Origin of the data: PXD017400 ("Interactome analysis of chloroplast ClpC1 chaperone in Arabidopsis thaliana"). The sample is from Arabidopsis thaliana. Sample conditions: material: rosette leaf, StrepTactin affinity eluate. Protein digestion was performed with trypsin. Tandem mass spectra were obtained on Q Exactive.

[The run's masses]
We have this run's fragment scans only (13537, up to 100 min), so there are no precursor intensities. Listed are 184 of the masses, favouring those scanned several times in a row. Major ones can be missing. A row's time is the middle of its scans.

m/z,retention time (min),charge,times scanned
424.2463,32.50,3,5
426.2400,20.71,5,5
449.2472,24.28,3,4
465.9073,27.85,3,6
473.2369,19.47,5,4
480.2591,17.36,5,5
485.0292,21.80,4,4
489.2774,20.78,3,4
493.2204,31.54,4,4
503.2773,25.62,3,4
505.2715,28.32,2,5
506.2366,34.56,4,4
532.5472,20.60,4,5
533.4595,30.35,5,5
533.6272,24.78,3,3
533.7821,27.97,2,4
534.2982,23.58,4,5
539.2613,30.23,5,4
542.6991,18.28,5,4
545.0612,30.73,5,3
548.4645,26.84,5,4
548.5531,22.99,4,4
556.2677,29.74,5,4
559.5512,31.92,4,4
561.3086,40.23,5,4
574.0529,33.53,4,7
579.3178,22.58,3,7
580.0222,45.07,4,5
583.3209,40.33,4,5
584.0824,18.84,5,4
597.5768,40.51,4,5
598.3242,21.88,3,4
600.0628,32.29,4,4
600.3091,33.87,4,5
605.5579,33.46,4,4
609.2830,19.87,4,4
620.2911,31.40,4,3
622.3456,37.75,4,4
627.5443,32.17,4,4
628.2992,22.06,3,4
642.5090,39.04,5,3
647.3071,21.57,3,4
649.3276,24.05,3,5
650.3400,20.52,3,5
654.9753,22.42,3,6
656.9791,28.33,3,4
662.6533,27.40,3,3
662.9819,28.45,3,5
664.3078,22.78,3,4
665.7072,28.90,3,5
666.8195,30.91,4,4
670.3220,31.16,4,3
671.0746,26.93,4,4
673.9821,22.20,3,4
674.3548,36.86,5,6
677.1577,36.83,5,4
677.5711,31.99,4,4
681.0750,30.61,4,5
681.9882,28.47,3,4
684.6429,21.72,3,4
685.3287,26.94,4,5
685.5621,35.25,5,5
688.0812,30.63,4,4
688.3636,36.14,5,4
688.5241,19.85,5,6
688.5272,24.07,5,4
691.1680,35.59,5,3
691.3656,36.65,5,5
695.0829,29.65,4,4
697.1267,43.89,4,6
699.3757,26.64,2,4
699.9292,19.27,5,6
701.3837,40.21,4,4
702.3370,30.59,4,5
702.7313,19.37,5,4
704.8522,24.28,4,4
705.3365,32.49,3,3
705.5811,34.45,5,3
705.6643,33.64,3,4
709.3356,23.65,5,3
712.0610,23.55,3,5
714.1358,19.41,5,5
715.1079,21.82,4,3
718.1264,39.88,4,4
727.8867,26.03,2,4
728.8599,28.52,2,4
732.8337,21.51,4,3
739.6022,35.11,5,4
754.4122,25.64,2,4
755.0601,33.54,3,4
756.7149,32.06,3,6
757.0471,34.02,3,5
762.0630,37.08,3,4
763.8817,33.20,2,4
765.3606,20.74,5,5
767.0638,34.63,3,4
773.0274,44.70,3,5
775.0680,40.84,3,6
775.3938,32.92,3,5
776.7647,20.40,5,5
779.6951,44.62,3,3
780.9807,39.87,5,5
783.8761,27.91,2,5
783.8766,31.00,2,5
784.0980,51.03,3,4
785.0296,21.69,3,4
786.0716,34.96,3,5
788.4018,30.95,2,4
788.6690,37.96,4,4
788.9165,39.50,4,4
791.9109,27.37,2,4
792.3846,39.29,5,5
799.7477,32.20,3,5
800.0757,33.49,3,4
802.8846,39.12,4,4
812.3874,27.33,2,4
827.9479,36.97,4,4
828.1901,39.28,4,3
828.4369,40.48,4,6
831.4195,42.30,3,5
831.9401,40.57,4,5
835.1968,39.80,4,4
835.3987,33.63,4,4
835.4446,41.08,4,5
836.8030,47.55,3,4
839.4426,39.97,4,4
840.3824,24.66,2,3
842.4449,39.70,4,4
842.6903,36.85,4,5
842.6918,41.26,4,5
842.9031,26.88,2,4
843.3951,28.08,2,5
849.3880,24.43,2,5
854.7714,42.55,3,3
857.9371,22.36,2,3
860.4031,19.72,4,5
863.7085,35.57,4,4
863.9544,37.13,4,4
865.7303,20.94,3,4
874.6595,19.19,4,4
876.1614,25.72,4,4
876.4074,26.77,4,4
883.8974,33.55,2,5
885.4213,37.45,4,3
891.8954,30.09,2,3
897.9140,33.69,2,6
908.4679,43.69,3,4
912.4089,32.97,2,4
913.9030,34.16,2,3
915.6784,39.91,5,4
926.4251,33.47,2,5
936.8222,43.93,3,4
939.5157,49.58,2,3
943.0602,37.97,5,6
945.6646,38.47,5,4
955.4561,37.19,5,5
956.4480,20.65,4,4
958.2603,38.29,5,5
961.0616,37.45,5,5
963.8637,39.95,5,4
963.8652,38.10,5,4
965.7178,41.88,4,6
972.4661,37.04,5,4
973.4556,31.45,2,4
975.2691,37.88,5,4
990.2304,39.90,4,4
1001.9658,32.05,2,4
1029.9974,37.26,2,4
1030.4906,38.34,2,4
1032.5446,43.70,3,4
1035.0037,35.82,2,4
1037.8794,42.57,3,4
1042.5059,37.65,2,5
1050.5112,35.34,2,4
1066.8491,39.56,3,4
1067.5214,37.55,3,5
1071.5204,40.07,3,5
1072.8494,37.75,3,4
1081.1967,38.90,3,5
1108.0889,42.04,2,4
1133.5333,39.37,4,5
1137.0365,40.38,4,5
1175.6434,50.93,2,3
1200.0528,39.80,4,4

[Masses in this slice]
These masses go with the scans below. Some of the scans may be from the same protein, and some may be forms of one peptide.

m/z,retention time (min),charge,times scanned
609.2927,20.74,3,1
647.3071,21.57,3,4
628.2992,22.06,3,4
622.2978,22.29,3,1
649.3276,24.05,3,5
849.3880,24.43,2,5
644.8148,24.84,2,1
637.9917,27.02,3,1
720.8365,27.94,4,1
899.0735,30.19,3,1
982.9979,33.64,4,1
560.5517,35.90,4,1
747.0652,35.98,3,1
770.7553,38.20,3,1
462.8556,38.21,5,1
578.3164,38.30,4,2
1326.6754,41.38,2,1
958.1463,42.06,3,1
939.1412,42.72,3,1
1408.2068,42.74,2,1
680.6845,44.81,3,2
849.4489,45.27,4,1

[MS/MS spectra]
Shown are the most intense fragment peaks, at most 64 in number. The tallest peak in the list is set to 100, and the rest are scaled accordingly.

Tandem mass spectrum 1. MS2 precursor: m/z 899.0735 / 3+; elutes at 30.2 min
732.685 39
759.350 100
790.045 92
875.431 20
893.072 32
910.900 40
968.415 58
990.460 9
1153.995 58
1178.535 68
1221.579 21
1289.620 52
Fragment ions: b13(2+) 759.350, y20(3+) 790.045, y7 875.431, precursor-H2O(3+) 893.072, b16(2+) 910.900, b17(2+) 968.415, y8 990.460, b20(2+) 1153.995, y10 1178.535, b11-H2O 1221.579
Sequences that fit:
#1 [Gln->pyro-Glu]-QTDGDRWRGLAYDTSDDQQDITR (60%)
#2 other (40%)

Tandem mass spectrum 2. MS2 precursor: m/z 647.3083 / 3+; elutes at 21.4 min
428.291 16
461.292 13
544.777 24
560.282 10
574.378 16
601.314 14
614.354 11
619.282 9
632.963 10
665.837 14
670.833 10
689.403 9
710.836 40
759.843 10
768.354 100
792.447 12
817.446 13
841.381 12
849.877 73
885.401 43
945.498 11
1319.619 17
Fragment ions: y5 574.378, y6 689.403, y12(2+) 710.836, y13-NH3(2+) 759.843, y13(2+) 768.354, y7 817.446, y14-NH3(2+) 841.381, y14(2+) 849.877, y15(2+) 885.401, y8 945.498, y11 1319.619
Sequences that fit:
#1 GLAYDTSDD[Carbamidomethyl]QQDITRGK (35%)
#2 GLAYDTSD[Carbamidomethyl]DQQDITRGK (35%)
#3 other (30%)
These differ only in where the modification sits.

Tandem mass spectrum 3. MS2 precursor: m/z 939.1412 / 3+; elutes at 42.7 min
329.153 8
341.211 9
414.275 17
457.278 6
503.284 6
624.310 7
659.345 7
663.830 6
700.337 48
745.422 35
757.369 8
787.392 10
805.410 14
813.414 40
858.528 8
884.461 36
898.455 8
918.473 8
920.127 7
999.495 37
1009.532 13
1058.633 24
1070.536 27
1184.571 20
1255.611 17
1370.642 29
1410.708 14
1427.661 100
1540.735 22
Fragment ions: y2 329.153, y6 700.337, b7-H2O 787.392, b7 805.410, y7 813.414, y8 884.461, y9 999.495, y10 1070.536, y11 1184.571, y12 1255.611, y13 1370.642, y14 1427.661, y15 1540.735
Sequences that fit:
#1 VQLAETYLSQAALGDANADAIGRGTFY (90%)

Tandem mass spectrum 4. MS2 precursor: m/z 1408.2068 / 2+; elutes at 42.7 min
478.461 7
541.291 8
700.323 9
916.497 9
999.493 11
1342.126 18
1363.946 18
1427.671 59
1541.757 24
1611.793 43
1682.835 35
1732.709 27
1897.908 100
Fragment ions: b5 541.291, y9 999.493, y14 1427.671, y16 1611.793, y17 1682.835, y19 1897.908
Sequences that fit:
#1 VQLAETYLSQAALGDANADAIGRGTFY (60%)
#2 other (40%)

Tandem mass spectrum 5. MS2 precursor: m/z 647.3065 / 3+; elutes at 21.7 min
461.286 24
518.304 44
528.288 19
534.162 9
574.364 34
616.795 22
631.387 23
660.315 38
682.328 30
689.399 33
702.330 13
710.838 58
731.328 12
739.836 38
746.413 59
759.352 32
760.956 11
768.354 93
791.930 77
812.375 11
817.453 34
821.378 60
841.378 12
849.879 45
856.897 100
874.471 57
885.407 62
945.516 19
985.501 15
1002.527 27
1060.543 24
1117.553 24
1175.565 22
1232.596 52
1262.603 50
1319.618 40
Fragment ions: y4 518.304, y10(2+) 616.795, y5 631.387, y11(2+) 660.315, y12-NH3(2+) 702.330, y12(2+) 710.838, y6 746.413, y13-H2O(2+) 759.352, y13(2+) 768.354, y14-NH3(2+) 841.378, y14(2+) 849.879, y7 874.471, y15(2+) 885.407, y8-NH3 985.501, y8 1002.527, y9 1117.553, y10 1232.596, y11 1319.618
Sequences that fit:
#1 GLAYDTSDDQQDITRGK[Carbamidomethyl] (35%)
#2 GLAYDTSDDQQD[Carbamidomethyl]ITRGK (30%)
#3 other (35%)
These differ only in where the modification sits.

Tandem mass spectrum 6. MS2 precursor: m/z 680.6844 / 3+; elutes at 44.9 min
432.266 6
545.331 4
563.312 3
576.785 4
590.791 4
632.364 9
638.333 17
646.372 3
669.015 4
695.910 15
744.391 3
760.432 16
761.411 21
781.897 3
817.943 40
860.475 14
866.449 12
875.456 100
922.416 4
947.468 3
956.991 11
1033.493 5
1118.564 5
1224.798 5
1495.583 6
Fragment ions: y5 545.331, b9(2+) 590.791, y6 632.364, y16(3+) 638.333, y11(2+) 646.372, y12(2+) 695.910, y13(2+) 760.432, y7 761.411, y14(2+) 817.943, y8 860.475, y15-H2O(2+) 866.449, y15(2+) 875.456, b16(2+) 947.468, y16(2+) 956.991, b8 1033.493
Sequences that fit:
#1 [Formyl]-VYDDEVRKFVESLGVEK (85%)
#2 other (15%)

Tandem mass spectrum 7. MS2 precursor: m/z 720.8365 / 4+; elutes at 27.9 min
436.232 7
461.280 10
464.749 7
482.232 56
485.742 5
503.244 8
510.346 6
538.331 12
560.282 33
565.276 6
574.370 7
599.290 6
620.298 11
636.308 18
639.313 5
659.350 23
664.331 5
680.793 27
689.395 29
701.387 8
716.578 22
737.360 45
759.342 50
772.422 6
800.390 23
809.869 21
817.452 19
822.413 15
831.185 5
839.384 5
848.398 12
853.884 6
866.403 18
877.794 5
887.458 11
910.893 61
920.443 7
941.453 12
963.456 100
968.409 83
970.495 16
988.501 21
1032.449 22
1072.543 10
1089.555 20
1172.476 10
Fragment ions: y4 461.280, y8-NH3(2+) 464.749, y5 574.370, b11(2+) 620.298, y6 689.395, precursor-NH3(4+) 716.578, b13(2+) 759.342, b14(2+) 809.869, y7 817.452, b16(2+) 910.893, b17(2+) 968.409, b18(2+) 1032.449
Sequences that fit:
#1 [Gln->pyro-Glu]-QTDGDRWRGLAYDTSDDQQDITRGK (90%)

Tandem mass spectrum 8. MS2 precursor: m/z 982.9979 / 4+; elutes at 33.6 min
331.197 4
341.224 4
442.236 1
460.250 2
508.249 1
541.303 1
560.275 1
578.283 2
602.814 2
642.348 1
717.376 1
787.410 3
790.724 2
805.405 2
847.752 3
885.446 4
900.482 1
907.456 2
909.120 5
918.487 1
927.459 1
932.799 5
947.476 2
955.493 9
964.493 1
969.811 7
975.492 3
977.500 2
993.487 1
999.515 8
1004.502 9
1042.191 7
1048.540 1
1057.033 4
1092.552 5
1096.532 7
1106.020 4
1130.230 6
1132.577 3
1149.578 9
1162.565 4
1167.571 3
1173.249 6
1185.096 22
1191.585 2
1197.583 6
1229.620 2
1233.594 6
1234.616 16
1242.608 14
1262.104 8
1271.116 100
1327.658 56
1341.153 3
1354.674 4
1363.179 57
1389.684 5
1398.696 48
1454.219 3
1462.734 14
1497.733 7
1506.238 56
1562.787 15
Fragment ions: y3 331.197, b3 341.224, y4-H2O 442.236, b5 541.303, b6 642.348, y6 717.376, b7-H2O 787.410, b7 805.405, y24(3+) 847.752, y25(3+) 885.446, b8-H2O 900.482, y16(2+) 907.456, y26(3+) 909.120, b8 918.487, y27(3+) 932.799, y8 947.476, y17-NH3(2+) 955.493, y28(3+) 975.492, y18(2+) 999.515, y29(3+) 1004.502, y30(3+) 1042.191, y19(2+) 1057.033, y20(2+) 1092.552, y31(3+) 1096.532, y32(3+) 1130.230, y10 1132.577, y21(2+) 1149.578, y33(3+) 1173.249, y22(2+) 1185.096, y23-H2O(2+) 1233.594, y35(3+) 1234.616, y23(2+) 1242.608, y24-H2O(2+) 1262.104, y24(2+) 1271.116, y25(2+) 1327.658, y26-NH3(2+) 1354.674, y26(2+) 1363.179, y27-H2O(2+) 1389.684, y27(2+) 1398.696, y28-NH3(2+) 1454.219, y28(2+) 1462.734, y29-NH3(2+) 1497.733, y29(2+) 1506.238, y30(2+) 1562.787
Sequences that fit:
#1 VQLAETYLSQAALGDANADAIGRGTFYGKTEEKEPSK (99%)

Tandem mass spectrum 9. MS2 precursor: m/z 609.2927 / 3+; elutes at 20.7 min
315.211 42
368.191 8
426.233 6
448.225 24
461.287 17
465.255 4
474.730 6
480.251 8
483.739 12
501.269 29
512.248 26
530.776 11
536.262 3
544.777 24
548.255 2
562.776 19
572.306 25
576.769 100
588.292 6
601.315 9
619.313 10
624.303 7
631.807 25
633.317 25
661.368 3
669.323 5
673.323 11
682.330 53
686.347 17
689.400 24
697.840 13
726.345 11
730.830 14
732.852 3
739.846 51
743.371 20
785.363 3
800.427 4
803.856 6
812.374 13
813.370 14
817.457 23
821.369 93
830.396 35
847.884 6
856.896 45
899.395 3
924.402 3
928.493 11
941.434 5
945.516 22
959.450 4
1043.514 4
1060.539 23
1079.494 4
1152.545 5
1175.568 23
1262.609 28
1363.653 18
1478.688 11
Compared with scan 7, the neutral mass is about 1054.46 Da lighter. The peaks in common include scan 7's y4, y6 and y7.
Fragment ions: y4 461.287, y9(2+) 530.776, y10(2+) 588.292, y11(2+) 631.807, y12-H2O(2+) 673.323, y12(2+) 682.330, y6 689.400, y13-H2O(2+) 730.830, y13(2+) 739.846, y7-NH3 800.427, y14-H2O(2+) 812.374, y7 817.457, y14(2+) 821.369, y15-H2O(2+) 847.884, y15(2+) 856.896, y8-NH3 928.493, y8 945.516, y9-NH3 1043.514, y9 1060.539, y10 1175.568, y11 1262.609, y12 1363.653, y13 1478.688
Sequences that fit:
#1 LAYDTSDDQQDITRGK (99%)

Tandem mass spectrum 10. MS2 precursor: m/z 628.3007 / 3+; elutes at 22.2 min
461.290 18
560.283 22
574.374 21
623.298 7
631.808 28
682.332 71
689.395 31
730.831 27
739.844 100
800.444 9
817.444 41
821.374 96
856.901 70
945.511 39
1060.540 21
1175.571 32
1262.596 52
Relative to scan 9, this peptide measures about 57.02 Da heavier. The peaks in common include scan 9's y9, y10, y11, y11(2+), y12(2+), y13(2+), y14(2+) and y15(2+).
Fragment ions: y4 461.290, y5 574.374, y11-NH3(2+) 623.298, y11(2+) 631.808, y12(2+) 682.332, y6 689.395, y13-H2O(2+) 730.831, y13(2+) 739.844, y7 817.444, y14(2+) 821.374, y15(2+) 856.901, y8 945.511, y9 1060.540, y10 1175.571, y11 1262.596
Sequences that fit:
#1 GLAYDTSDDQQDITRGK (99%)

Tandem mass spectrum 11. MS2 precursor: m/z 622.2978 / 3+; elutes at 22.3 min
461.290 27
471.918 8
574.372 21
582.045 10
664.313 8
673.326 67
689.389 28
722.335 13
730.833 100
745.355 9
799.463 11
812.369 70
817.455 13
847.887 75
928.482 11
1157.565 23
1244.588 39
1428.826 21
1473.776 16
Fragment ions: y4 461.290, y5 574.372, y12-H2O(2+) 664.313, y12(2+) 673.326, y6 689.389, y13-NH3(2+) 722.335, y13(2+) 730.833, y14(2+) 812.369, y7 817.455, y15(2+) 847.887, y8-NH3 928.482, y10 1157.565, y11 1244.588
Sequences that fit:
#1 GLAYDTSD[Dehydrated]DQQDITRGK (45%)
#2 GLAYDTSDD[Dehydrated]QQDITRGK (45%)
#3 other (10%)
These differ only in where the modification sits.

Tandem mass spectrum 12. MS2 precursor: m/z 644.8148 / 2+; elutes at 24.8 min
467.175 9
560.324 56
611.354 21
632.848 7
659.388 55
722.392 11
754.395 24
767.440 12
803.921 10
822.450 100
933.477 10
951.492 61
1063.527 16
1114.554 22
Fragment ions: b4 467.175, y5 560.324, y6 659.388, y7 822.450, y8-H2O 933.477, y8 951.492, y9 1114.554
Sequences that fit:
#1 SSYEYVSQGLR (99%)

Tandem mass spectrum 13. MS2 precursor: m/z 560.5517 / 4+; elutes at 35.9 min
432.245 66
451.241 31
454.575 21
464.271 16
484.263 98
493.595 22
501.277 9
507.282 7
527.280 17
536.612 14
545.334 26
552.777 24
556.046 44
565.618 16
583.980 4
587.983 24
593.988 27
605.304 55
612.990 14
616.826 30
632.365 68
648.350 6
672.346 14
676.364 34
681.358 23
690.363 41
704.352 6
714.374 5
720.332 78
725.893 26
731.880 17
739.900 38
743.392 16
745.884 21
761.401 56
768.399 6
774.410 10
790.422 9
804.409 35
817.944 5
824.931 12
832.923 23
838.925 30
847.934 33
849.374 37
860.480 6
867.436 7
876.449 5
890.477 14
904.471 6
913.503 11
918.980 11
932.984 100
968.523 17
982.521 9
Compared with scan 6, the neutral mass is about 199.15 Da heavier. Recurring here: scan 6's y5, y6, y7, y8 and y14(2+). Shifted by that mass, divided by the ion's charge: that scan's b9(2+) to 690.363 (b11(2+) here).
Fragment ions: y4 432.245, y12(3+) 464.271, b12(3+) 493.595, y13(3+) 507.282, b13(3+) 536.612, y5 545.334, b9(2+) 552.777, precursor-H2O(4+) 556.046, b14(3+) 565.618, y15(3+) 583.980, b5 605.304, b10(2+) 616.826, y6 632.365, b11-H2O(2+) 681.358, b11(2+) 690.363, b6 720.332, b12(2+) 739.900, y7-H2O 743.392, y7 761.401, b13(2+) 804.409, y14(2+) 817.944, b14-H2O(2+) 838.925, b14(2+) 847.934, b7 849.374, y8 860.480, b15(2+) 904.471, b16(2+) 932.984, b17(2+) 982.521
Sequences that fit:
#1 ARVYDDEVRKFVESLGVEK (99%)

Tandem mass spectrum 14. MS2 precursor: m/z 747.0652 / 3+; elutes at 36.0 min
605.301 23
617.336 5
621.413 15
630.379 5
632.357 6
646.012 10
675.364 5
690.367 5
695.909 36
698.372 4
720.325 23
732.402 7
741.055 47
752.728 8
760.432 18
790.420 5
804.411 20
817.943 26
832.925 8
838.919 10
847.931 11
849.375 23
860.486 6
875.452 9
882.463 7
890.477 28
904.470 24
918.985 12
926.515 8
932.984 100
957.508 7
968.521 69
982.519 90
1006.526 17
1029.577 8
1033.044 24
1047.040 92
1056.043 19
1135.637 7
The same neutral mass as scan 13, at another charge and at about the same time. The peaks in common include scan 13's b13(2+), b14(2+), b15(2+), b16(2+), b17(2+), y6, y8 and y14(2+).
Fragment ions: b5 605.301, y6 632.357, b11(2+) 690.367, y12(2+) 695.909, b6 720.325, precursor-H2O(3+) 741.055, y13(2+) 760.432, b13(2+) 804.411, y14(2+) 817.943, b14-H2O(2+) 838.919, b14(2+) 847.931, b7 849.375, y8 860.486, y15(2+) 875.452, b15(2+) 904.470, b16(2+) 932.984, b17(2+) 982.519, y17(2+) 1006.526, b18(2+) 1047.040, y10 1135.637
Sequences that fit:
#1 ARVYDDEVRKFVESLGVEK (99%)

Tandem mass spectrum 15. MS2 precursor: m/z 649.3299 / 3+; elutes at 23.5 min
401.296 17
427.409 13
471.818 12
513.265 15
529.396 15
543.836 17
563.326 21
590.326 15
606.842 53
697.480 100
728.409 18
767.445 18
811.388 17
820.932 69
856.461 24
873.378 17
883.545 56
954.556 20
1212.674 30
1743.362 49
Fragment ions: y3 401.296, y11(2+) 563.326, y12(2+) 606.842, y6 697.480, y16(2+) 820.932, y17(2+) 856.461, y8 883.545, y9 954.556, y12 1212.674
Sequences that fit:
#1 M[Oxidation]SAGELESGNAGEPAKLIR (90%)

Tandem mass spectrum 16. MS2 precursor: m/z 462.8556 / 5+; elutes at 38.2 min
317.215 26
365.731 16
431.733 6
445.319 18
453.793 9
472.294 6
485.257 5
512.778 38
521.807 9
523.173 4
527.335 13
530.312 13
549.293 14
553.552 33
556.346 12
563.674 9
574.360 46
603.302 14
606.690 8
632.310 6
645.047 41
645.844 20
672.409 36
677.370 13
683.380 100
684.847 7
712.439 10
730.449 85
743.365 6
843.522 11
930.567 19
Fragment ions: y3 317.215, y7(2+) 365.731, y4 445.319, int. YDDE 523.173, y10(2+) 530.312, y5-H2O 556.346, y15(3+) 563.674, y5 574.360, y16(3+) 606.690, y18(3+) 683.380, y7-H2O 712.439, y7 730.449, y8 843.522, y9 930.567
Sequences that fit:
#1 VYDDEVRKFVESLGVEKIGK (99%)

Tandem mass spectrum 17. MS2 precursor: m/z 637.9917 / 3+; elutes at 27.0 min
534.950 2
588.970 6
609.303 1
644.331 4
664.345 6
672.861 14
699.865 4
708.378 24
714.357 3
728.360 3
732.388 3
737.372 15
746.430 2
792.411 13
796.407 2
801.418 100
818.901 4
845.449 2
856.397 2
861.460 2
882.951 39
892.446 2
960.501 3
Fragment ions: y14(3+) 588.970, y11-NH3(2+) 664.345, y11(2+) 672.861, y12-NH3(2+) 699.865, y12(2+) 708.378, y6 746.430, y13-H2O(2+) 792.411, b13(2+) 796.407, y13(2+) 801.418, y7 861.460, y14(2+) 882.951
Sequences that fit:
#1 FYWAPTREDRIGVC[Propionamide]K (70%)
#2 other (30%)

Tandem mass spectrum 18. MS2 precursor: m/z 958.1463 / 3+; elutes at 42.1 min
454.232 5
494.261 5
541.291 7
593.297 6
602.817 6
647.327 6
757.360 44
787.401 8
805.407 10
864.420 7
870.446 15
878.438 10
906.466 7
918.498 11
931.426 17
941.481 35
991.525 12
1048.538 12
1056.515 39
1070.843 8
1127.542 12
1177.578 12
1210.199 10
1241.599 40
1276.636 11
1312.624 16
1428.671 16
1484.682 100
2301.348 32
Relative to scan 3, this peptide measures about 57.02 Da heavier. Shared peaks include scan 3's b7. Shifted by that mass: scan 3's y6 to 757.360 (y7 here), y7 to 870.446 (y8 here), y8 to 941.481 (y9 here), y9 to 1056.515 (y10 here), y10 to 1127.542 (y11 here).
Fragment ions: b5 541.291, y7 757.360, b7-H2O 787.401, b7 805.407, y8 870.446, b8 918.498, y9 941.481, y10 1056.515, y11 1127.542, y12 1241.599, y13 1312.624, y15 1484.682
Sequences that fit:
#1 VQLAETYLSQAALGDANADAIGRGTFYG (90%)

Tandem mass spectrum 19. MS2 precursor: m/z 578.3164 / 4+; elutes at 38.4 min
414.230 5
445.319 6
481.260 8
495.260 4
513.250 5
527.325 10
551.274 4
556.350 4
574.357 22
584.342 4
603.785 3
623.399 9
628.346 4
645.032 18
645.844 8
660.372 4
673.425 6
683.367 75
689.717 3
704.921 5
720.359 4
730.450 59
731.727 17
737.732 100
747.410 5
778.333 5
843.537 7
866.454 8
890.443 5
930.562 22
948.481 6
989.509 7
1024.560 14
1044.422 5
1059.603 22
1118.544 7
The same neutral mass as scan 16, at another charge and at about the same time. Shared peaks include that scan's y4, y5, y7, y8, y9 and y18(3+).
Fragment ions: y4 445.319, y5-H2O 556.350, y5 574.357, y17(3+) 645.032, y6 673.425, y18(3+) 683.367, y7 730.450, y19(3+) 737.732, y8 843.537, y9 930.562, y18(2+) 1024.560, y10 1059.603
Sequences that fit:
#1 VYDDEVRKFVESLGVEKIGK (99%)

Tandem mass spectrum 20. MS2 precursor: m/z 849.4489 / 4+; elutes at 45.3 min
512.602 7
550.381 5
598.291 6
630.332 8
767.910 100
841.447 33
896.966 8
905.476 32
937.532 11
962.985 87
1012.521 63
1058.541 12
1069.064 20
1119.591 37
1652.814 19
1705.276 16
Fragment ions: y14(2+) 767.910, y15(2+) 841.447, y16-NH3(2+) 896.966, y16(2+) 905.476, y8 937.532, y17(2+) 962.985, y18(2+) 1012.521, b9 1058.541, y19(2+) 1069.064, y20(2+) 1119.591
Sequences that fit:
#1 TDKIKDEDIVTLVDQFPGQSIDFFGALRAR (90%)

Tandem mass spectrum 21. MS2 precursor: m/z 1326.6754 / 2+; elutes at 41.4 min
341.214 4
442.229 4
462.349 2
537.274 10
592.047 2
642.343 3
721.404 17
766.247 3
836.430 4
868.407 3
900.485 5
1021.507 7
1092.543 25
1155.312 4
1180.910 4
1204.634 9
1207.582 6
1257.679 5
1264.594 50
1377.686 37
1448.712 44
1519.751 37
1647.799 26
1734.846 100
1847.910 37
Against scan 3, this peptide measures about 163.07 Da lighter. Shifted by that mass: scan 3's b7 to 642.343 (b6 here), y6 to 537.274 (y5 here), y8 to 721.404 (y7 here), y9 to 836.430 (y8 here), y11 to 1021.507 (y10 here).
Fragment ions: b3 341.214, int. QLAE 442.229, y5 537.274, b6 642.343, y7 721.404, y8 836.430, b8-H2O 900.485, y10 1021.507, y11 1092.543, b11 1204.634, y12 1207.582, y13 1264.594, y14 1377.686, y15 1448.712, y16 1519.751, y17 1647.799, y18 1734.846, y19 1847.910
Sequences that fit:
#1 VQLAETYLSQAALGDANADAIGRGTF (99%)

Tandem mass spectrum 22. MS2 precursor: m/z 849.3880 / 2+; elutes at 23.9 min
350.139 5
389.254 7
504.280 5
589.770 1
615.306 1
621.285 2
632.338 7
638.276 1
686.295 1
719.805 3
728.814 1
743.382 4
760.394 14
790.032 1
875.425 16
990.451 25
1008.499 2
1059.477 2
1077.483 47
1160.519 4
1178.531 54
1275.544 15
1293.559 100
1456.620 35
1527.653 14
Relative to scan 10, this peptide measures about 185.12 Da lighter. Moved by the same mass: scan 10's y5 to 389.254 (y3 here), y6 to 504.280 (y4 here), y7 to 632.338 (y5 here), y8 to 760.394 (y6 here), y9 to 875.425 (y7 here).
Fragment ions: y3 389.254, y4 504.280, y10(2+) 589.770, y5-NH3 615.306, b6 621.285, y5 632.338, y11-H2O(2+) 638.276, y12-H2O(2+) 719.805, y12(2+) 728.814, y6 760.394, y7 875.425, y8 990.451, y9-H2O 1059.477, y9 1077.483, y10-H2O 1160.519, y10 1178.531, y11-H2O 1275.544, y11 1293.559, y12 1456.620, y13 1527.653
Sequences that fit:
#1 GLAYDTSDDQQDITR (99%)

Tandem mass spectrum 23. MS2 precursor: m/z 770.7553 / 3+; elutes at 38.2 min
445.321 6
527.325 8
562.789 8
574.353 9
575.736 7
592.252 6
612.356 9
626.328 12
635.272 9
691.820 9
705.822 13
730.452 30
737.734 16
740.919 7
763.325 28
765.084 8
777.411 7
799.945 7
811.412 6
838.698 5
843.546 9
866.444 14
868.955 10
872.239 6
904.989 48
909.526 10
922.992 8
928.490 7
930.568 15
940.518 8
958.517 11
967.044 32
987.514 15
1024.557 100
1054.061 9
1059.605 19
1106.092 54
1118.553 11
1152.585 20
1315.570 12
The same neutral mass as scan 16, in a different charge state and at about the same time. Recurring here: scan 16's y4, y5, y7 and y9.
Fragment ions: y4 445.321, y5 574.353, b10(2+) 626.328, y7 730.452, y19(3+) 737.734, precursor-NH3(3+) 765.084, y8 843.546, b15(2+) 868.955, y16(2+) 909.526, y9 930.568, y17-NH3(2+) 958.517, y17(2+) 967.044, b8-H2O 987.514, y18(2+) 1024.557, b18(2+) 1054.061, y10 1059.605, y19(2+) 1106.092, b9 1152.585
Sequences that fit:
#1 VYDDEVRKFVESLGVEKIGK (99%)

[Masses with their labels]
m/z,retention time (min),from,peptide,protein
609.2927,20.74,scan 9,LAYDTSDDQQDITRGK,RCA
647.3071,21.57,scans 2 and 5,GLAYDTSDDQQDITRGK[Carbamidomethyl] (only a guess),"RCA, if the peptide is right"
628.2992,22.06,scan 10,GLAYDTSDDQQDITRGK,RCA
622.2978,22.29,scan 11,GLAYDTSD[Dehydrated]DQQDITRGK (site uncertain),RCA
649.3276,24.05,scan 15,M[Oxidation]SAGELESGNAGEPAKLIR,RCA
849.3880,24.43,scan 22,GLAYDTSDDQQDITR,RCA
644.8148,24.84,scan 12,SSYEYVSQGLR,RCA
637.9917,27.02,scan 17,FYWAPTREDRIGVC[Propionamide]K (uncertain),"RCA, if the peptide is right"
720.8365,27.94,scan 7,[Gln->pyro-Glu]-QTDGDRWRGLAYDTSDDQQDITRGK,RCA
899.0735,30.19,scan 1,[Gln->pyro-Glu]-QTDGDRWRGLAYDTSDDQQDITR (uncertain),"RCA, if the peptide is right"
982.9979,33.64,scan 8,VQLAETYLSQAALGDANADAIGRGTFYGKTEEKEPSK,a variant or close relative of RCA
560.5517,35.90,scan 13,ARVYDDEVRKFVESLGVEK,RCA
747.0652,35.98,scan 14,ARVYDDEVRKFVESLGVEK,RCA
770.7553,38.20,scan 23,VYDDEVRKFVESLGVEKIGK,RCA
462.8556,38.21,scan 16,VYDDEVRKFVESLGVEKIGK,RCA
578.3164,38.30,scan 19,VYDDEVRKFVESLGVEKIGK,RCA
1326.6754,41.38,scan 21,VQLAETYLSQAALGDANADAIGRGTF,RCA
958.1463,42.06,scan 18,VQLAETYLSQAALGDANADAIGRGTFYG,RCA
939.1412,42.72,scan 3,VQLAETYLSQAALGDANADAIGRGTFY,RCA
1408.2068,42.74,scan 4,VQLAETYLSQAALGDANADAIGRGTFY (uncertain),"RCA, if the peptide is right"
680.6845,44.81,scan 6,[Formyl]-VYDDEVRKFVESLGVEK,RCA
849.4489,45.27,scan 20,TDKIKDEDIVTLVDQFPGQSIDFFGALRAR,RCA

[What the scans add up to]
- Scans 3, 6, 7, 8, 9, 10, 11, 12, 13, 14, 15, 16, 18, 19, 20, 21, 22 and 23: 14 peptides of Ribulose bisphosphate carboxylase/oxygenase activase, chloroplastic (RCA, P10896) or of its close relatives. Scans 1, 2, 4, 5 and 17 may belong here too.